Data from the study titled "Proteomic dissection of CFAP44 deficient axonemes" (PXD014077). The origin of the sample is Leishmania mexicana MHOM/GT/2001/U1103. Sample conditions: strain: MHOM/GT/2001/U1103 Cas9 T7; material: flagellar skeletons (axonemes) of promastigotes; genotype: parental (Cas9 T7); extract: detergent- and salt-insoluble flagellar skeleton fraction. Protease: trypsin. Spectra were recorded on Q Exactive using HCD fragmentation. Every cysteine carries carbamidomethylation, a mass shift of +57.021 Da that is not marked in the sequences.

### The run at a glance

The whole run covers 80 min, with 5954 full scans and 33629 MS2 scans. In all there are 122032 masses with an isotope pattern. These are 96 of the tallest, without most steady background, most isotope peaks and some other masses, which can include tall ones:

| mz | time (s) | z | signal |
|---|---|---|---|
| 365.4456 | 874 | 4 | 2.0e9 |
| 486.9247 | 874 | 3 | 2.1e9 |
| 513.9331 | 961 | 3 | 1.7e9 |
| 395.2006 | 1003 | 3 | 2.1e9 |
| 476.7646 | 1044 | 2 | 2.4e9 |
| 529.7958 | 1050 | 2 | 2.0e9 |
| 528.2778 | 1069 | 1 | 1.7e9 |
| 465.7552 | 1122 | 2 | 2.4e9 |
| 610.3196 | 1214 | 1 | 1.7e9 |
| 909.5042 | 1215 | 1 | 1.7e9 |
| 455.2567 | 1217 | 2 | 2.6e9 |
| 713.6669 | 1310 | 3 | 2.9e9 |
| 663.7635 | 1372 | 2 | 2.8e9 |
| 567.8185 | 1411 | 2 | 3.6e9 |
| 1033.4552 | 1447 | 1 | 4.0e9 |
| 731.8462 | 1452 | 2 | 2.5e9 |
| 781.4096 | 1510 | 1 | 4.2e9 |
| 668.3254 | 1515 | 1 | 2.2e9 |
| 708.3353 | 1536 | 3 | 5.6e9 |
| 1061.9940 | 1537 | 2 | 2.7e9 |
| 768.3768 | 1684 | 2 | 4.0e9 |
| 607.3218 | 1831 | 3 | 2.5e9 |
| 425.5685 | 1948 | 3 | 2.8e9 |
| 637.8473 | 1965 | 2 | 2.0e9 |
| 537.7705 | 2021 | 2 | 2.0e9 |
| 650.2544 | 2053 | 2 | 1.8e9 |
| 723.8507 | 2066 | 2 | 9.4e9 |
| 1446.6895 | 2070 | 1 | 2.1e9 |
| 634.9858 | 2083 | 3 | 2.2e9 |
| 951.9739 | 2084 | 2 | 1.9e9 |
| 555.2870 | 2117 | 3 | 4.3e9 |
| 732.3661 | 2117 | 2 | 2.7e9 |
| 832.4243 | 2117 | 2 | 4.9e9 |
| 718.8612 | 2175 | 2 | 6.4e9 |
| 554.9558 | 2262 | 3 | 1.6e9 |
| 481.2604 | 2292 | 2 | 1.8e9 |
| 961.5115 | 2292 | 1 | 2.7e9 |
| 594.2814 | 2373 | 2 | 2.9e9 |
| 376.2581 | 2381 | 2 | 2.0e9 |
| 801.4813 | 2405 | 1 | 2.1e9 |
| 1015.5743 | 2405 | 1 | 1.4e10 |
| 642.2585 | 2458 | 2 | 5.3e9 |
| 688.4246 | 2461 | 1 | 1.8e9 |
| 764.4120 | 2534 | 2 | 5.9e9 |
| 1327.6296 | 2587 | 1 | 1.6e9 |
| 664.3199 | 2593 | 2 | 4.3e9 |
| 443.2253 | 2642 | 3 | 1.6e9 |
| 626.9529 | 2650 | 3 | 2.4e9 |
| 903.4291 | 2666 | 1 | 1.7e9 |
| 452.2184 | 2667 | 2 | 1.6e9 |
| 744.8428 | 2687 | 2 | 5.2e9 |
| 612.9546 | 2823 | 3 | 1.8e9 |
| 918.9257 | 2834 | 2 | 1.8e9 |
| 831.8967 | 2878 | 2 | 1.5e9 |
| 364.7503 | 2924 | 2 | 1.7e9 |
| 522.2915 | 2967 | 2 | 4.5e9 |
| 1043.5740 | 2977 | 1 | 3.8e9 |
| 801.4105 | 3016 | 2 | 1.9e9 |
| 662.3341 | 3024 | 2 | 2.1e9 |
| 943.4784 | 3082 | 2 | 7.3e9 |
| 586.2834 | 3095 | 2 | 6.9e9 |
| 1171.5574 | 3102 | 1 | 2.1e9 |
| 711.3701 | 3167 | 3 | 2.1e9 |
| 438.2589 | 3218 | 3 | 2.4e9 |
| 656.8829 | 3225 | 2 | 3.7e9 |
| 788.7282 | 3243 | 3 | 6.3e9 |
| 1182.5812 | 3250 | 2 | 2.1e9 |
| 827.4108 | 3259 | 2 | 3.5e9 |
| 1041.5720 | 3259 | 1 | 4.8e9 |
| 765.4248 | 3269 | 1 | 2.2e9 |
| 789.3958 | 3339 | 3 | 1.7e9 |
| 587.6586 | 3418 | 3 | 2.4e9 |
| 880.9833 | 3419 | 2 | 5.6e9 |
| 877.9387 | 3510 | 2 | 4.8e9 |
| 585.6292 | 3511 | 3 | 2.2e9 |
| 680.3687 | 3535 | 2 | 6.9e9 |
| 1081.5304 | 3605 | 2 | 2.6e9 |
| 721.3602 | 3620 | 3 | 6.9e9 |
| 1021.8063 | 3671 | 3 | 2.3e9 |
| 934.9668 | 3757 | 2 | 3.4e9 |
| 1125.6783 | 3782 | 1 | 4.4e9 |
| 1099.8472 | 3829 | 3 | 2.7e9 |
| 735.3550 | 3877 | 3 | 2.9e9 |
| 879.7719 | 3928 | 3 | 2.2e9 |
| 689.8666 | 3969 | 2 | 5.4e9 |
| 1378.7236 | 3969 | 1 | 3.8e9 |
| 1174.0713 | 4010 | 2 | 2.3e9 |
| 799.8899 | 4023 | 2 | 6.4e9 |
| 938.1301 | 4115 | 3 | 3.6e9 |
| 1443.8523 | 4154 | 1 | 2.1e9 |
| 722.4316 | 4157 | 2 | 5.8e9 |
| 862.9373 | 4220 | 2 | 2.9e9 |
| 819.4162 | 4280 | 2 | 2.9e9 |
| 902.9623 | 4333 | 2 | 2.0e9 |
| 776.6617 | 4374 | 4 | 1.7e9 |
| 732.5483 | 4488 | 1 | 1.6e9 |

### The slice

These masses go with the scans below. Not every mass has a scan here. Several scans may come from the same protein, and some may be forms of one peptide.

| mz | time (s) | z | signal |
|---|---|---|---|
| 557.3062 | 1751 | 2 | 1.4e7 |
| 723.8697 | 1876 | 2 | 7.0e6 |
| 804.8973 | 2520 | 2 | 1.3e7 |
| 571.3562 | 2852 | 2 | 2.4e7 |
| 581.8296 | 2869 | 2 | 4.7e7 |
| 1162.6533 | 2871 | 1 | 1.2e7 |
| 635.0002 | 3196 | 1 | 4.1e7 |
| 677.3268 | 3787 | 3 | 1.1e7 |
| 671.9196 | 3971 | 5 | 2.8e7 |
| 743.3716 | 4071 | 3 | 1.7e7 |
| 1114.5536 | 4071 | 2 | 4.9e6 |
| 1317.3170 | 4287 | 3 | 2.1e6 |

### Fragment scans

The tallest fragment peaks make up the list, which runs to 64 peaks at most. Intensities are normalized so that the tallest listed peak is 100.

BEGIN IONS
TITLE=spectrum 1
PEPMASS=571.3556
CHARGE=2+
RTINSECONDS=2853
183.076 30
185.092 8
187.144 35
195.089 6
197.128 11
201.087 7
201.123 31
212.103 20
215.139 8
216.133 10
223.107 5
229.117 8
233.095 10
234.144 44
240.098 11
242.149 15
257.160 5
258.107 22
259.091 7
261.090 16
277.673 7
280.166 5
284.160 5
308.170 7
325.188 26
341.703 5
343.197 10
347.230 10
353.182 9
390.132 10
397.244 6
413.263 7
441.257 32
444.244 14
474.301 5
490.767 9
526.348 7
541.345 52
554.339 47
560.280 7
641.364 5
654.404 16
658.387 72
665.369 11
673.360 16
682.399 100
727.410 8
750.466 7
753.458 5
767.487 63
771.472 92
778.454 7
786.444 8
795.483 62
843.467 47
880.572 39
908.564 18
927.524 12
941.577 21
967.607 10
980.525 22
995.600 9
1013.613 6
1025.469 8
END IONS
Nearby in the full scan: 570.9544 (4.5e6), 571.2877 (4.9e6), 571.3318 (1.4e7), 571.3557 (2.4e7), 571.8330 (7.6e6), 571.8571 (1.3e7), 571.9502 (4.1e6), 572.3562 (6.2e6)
Assigned peaks:
| m/z | ion |
|---|---|
| 234.144 | y2 |
| 347.230 | y3 |
| 441.257 | b4 |
| 554.339 | b5 |
| 277.673 | b5++ |
| 682.399 | b6 |
| 341.703 | b6++ |
| 795.483 | b7 |
| 908.564 | b8 |
| 995.600 | b9 |
| 216.133 | y2-H2O |
| 665.369 | b6-NH3 |
| 778.454 | b7-NH3 |
| 413.263 | a4 |
| 526.348 | a5 |
| 654.404 | a6 |
| 767.487 | a7 |
| 880.572 | a8 |
| 967.607 | a9 |
Top candidate: RNAVLQLLSK
How sure: 99%
Probably mixed in: VEMEELHGILQQER, 3+, precursor 570.95. Ions: b2 229.117, y4 560.280, y5 673.360, y6 786.444, y7 843.467, y8 980.525

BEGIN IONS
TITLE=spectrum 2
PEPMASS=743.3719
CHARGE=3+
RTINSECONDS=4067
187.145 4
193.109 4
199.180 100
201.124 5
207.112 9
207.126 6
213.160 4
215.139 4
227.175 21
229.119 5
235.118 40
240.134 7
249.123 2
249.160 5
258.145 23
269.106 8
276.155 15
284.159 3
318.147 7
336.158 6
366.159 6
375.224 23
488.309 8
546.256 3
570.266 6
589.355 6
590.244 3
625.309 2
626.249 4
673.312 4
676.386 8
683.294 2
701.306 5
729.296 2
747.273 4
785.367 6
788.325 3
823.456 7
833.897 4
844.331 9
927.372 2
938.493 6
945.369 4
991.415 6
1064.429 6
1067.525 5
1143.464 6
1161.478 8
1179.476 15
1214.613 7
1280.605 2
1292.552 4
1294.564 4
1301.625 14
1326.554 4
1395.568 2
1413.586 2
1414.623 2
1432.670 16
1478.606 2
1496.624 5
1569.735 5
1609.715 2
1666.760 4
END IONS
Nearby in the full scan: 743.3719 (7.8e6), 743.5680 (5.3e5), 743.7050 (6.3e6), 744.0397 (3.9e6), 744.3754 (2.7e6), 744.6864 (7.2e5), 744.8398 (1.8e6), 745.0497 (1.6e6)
Assigned peaks:
| m/z | ion |
|---|---|
| 276.155 | y2 |
| 375.224 | y3 |
| 488.309 | y4 |
| 589.355 | y5 |
| 676.386 | y6 |
| 823.456 | y7 |
| 1067.525 | y9 |
| 1301.625 | y11 |
| 1432.670 | y12 |
| 1569.735 | y13 |
| 785.367 | y13++ |
| 833.897 | y14++ |
| 227.175 | b2 |
| 258.145 | y2-H2O |
| 199.180 | a2 |
| 187.145 | int(TI-CO) |
| 201.124 | int(VE-CO) |
| 207.126 | int(PH-CO) |
| 213.160 | int(IV) |
| 215.139 | int(TI) |
| 229.119 | int(VE) |
| 235.118 | int(PH) |
| 269.106 | int(HM) |
| 366.159 | int(PHM) |
Top candidate: LIYATPHMSFEDFSTIVEK
How sure: 99%

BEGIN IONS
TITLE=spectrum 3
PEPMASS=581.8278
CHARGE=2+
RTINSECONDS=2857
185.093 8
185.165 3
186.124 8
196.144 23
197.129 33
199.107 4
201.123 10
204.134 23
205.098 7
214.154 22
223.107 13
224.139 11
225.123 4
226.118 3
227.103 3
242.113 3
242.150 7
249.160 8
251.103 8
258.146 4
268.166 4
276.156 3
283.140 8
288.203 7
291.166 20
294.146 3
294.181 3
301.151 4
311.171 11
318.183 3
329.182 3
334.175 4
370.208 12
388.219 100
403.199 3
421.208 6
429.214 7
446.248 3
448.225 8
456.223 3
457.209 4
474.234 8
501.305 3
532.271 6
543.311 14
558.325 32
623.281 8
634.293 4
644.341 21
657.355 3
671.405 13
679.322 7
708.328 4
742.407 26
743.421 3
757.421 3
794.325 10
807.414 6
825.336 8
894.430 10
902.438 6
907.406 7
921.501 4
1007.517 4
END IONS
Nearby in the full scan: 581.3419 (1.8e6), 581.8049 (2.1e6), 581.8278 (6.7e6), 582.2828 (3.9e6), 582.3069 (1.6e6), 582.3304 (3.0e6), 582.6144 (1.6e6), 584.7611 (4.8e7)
Assigned peaks:
| m/z | ion |
|---|---|
| 204.134 | y2 |
| 291.166 | y3 |
| 388.219 | y4 |
| 501.305 | y5 |
| 558.325 | y6 |
| 671.405 | y7 |
| 921.501 | y9 |
| 242.150 | b2 |
| 329.182 | b3 |
| 186.124 | y2-H2O |
| 370.208 | y4-H2O |
| 224.139 | b2-H2O |
| 225.123 | b2-NH3 |
| 311.171 | b3-H2O |
| 474.234 | b4-H2O |
| 644.341 | b6-H2O |
| 757.421 | b7-H2O |
| 214.154 | a2 |
| 185.093 | int(PS) |
| 201.123 | int(LS) |
| 223.107 | int(SY-CO) |
| 242.113 | int(PSG) |
| 251.103 | int(SY) |
| 268.166 | int(GLP) |
| 334.175 | int(YIG) |
| 421.208 | int(SYIG) |
Top candidate: QLSYIGLPSGK
How sure: 99%

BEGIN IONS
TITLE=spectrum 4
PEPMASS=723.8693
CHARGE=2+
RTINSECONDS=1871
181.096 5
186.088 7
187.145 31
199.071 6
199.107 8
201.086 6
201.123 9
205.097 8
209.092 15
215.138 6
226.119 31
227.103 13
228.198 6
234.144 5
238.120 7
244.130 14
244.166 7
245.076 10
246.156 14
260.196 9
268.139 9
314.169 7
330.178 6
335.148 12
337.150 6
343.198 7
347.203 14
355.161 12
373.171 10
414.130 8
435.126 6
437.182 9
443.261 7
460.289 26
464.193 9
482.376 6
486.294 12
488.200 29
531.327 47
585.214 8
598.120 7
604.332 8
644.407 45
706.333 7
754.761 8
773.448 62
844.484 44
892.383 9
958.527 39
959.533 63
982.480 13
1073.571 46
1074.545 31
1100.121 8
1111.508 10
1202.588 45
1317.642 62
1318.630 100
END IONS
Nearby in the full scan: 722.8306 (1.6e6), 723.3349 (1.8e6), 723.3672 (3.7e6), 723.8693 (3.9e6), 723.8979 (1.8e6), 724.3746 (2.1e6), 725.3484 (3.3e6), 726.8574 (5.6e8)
Assigned peaks:
| m/z | ion |
|---|---|
| 246.156 | y2 |
| 347.203 | y3 |
| 460.289 | y4 |
| 531.327 | y5 |
| 644.407 | y6 |
| 773.448 | y7 |
| 844.484 | y8 |
| 958.527 | y9 |
| 1073.571 | y10 |
| 1202.588 | y11 |
| 1317.642 | y12 |
| 244.130 | b2 |
| 373.171 | b3 |
| 488.200 | b4 |
| 330.178 | y3-NH3 |
| 443.261 | y4-NH3 |
| 226.119 | b2-H2O |
| 227.103 | b2-NH3 |
| 355.161 | b3-H2O |
| 585.214 | b5-NH3 |
| 186.088 | int(NA) |
| 187.145 | int(LT-CO) |
| 201.086 | int(AE) |
| 215.138 | int(LT) |
| 245.076 | int(DE) |
| 314.169 | int(AEL) |
| 959.533 | y9 isotope |
Top candidate: KDEDNAELALTAR as its M+1 isotope
How sure: 99%

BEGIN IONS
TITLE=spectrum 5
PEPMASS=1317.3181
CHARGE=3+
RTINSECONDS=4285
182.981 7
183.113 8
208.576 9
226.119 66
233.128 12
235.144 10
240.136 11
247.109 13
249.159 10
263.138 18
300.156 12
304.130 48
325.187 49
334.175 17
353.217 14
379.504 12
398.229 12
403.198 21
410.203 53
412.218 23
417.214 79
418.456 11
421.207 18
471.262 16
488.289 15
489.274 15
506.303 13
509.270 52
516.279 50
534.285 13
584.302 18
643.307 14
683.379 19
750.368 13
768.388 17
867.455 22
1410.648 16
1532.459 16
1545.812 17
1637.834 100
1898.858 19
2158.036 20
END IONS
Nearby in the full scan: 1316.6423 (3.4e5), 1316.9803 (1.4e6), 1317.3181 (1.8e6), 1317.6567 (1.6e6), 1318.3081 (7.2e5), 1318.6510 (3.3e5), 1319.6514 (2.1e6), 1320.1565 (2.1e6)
Assigned peaks: no assignments
Top candidate: not identified

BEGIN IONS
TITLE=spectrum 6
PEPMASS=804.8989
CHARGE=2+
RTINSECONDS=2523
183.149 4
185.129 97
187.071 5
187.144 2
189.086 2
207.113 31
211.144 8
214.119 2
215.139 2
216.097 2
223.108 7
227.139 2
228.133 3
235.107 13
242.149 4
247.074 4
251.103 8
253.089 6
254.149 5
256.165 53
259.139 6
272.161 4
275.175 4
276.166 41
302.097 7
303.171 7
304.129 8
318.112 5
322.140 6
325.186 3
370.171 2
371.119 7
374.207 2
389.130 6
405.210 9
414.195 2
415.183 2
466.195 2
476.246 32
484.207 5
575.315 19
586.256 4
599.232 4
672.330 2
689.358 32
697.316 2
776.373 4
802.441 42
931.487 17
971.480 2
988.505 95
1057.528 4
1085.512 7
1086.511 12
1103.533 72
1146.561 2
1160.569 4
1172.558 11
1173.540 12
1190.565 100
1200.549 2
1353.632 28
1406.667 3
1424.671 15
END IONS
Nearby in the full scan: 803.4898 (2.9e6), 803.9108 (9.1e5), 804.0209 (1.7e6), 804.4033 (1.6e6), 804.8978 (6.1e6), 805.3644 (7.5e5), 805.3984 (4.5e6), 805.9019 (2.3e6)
Assigned peaks:
| m/z | ion |
|---|---|
| 276.166 | y2 |
| 405.210 | y3 |
| 476.246 | y4 |
| 575.315 | y5 |
| 689.358 | y6 |
| 802.441 | y7 |
| 931.487 | y8 |
| 988.505 | y9 |
| 1103.533 | y10 |
| 1190.565 | y11 |
| 1353.632 | y12 |
| 1424.671 | y13 |
| 185.129 | b2 |
| 256.165 | b3 |
| 259.139 | y2-NH3 |
| 672.330 | y6-NH3 |
| 971.480 | y9-NH3 |
| 1086.511 | y10-NH3 |
| 1172.558 | y11-H2O |
| 1173.540 | y11-NH3 |
| 1406.667 | y13-H2O |
| 187.071 | int(GE) |
| 207.113 | int(AY-CO) |
| 214.119 | int(NV) |
| 223.108 | int(YS-CO) |
| 228.133 | int(LN) |
| 235.107 | int(AY) |
| 251.103 | int(YS) |
| 302.097 | int(N(deam)GE) |
| 304.129 | int(AYS-H2O) |
| 322.140 | int(AYS) |
| 389.130 | int(SN(deam)GE) |
| 414.195 | int(GELN) |
| 415.183 | int(N(deam)GEL) |
Top candidate: ALAYSN(deam)GELNVAETR
How sure: 99%

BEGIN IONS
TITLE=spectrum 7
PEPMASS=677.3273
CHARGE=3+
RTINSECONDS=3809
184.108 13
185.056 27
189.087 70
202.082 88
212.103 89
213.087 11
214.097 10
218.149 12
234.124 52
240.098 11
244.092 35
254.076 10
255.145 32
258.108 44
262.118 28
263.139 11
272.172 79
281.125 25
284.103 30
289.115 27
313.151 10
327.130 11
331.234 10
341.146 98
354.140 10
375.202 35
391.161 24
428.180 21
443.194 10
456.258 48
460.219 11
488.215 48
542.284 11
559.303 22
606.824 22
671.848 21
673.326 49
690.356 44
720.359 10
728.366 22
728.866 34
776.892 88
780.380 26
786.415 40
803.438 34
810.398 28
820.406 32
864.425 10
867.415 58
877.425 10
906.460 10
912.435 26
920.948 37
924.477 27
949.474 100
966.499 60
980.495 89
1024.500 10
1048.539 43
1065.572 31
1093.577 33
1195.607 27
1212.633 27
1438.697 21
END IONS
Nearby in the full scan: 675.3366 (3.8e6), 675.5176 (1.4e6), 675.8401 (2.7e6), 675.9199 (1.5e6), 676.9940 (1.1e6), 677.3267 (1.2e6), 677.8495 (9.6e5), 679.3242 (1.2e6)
Assigned peaks: no assignments
Top candidate: unassigned

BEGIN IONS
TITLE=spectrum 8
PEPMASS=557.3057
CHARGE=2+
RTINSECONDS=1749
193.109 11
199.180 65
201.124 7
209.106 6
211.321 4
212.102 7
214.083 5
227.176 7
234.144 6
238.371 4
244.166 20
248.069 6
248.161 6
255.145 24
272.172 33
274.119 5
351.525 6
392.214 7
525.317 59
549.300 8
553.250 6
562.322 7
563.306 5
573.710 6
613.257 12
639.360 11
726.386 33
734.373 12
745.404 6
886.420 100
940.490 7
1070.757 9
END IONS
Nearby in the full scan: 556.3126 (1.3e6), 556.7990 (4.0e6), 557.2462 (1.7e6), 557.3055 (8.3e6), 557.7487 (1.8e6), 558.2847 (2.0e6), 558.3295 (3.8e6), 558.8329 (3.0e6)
Assigned peaks:
| m/z | ion |
|---|---|
| 272.172 | y2 |
| 525.317 | y5 |
| 639.360 | y6 |
| 726.386 | y7 |
| 886.420 | y8 |
| 227.176 | b2 |
| 255.145 | y2-NH3 |
| 199.180 | a2 |
| 212.102 | int(NP) |
| 248.069 | int(CS) |
Top candidate: LICSNPGVPR as its M+1 isotope
How sure: 90%

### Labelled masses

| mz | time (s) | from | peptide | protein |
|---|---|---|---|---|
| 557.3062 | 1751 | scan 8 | LICSNPGVPR as its M+1 isotope | Guanine nucleotide-binding protein subunit beta-like protein (E9AKN1) |
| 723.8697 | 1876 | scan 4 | KDEDNAELALTAR as its M+1 isotope | Guanine nucleotide-binding protein subunit beta-like protein (E9AKN1) |
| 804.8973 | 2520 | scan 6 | ALAYSN(deam)GELNVAETR | Guanine nucleotide-binding protein subunit beta-like protein (E9AKN1) |
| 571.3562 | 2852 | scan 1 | RNAVLQLLSK | Guanine nucleotide-binding protein subunit beta-like protein (E9AKN1) |
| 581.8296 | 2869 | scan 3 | QLSYIGLPSGK | Guanine nucleotide-binding protein subunit beta-like protein (E9AKN1) |
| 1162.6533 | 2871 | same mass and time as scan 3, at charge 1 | QLSYIGLPSGK | Guanine nucleotide-binding protein subunit beta-like protein (E9AKN1) |
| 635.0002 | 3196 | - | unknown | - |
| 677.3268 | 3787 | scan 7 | unknown | - |
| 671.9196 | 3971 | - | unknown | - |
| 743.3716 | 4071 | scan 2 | LIYATPHMSFEDFSTIVEK | Guanine nucleotide-binding protein subunit beta-like protein (E9AKN1) |
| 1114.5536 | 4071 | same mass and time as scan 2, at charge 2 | LIYATPHMSFEDFSTIVEK | Guanine nucleotide-binding protein subunit beta-like protein (E9AKN1) |
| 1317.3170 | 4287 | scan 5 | unknown | - |

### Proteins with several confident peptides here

- Scans 1, 2, 3, 4, 6 and 8: 6 peptides of Guanine nucleotide-binding protein subunit beta-like protein (LMXM_06_0030, E9AKN1). These scans cover residues 114-134, 243-255, 274-292, 334-343 and 369-383 of its 673 residues.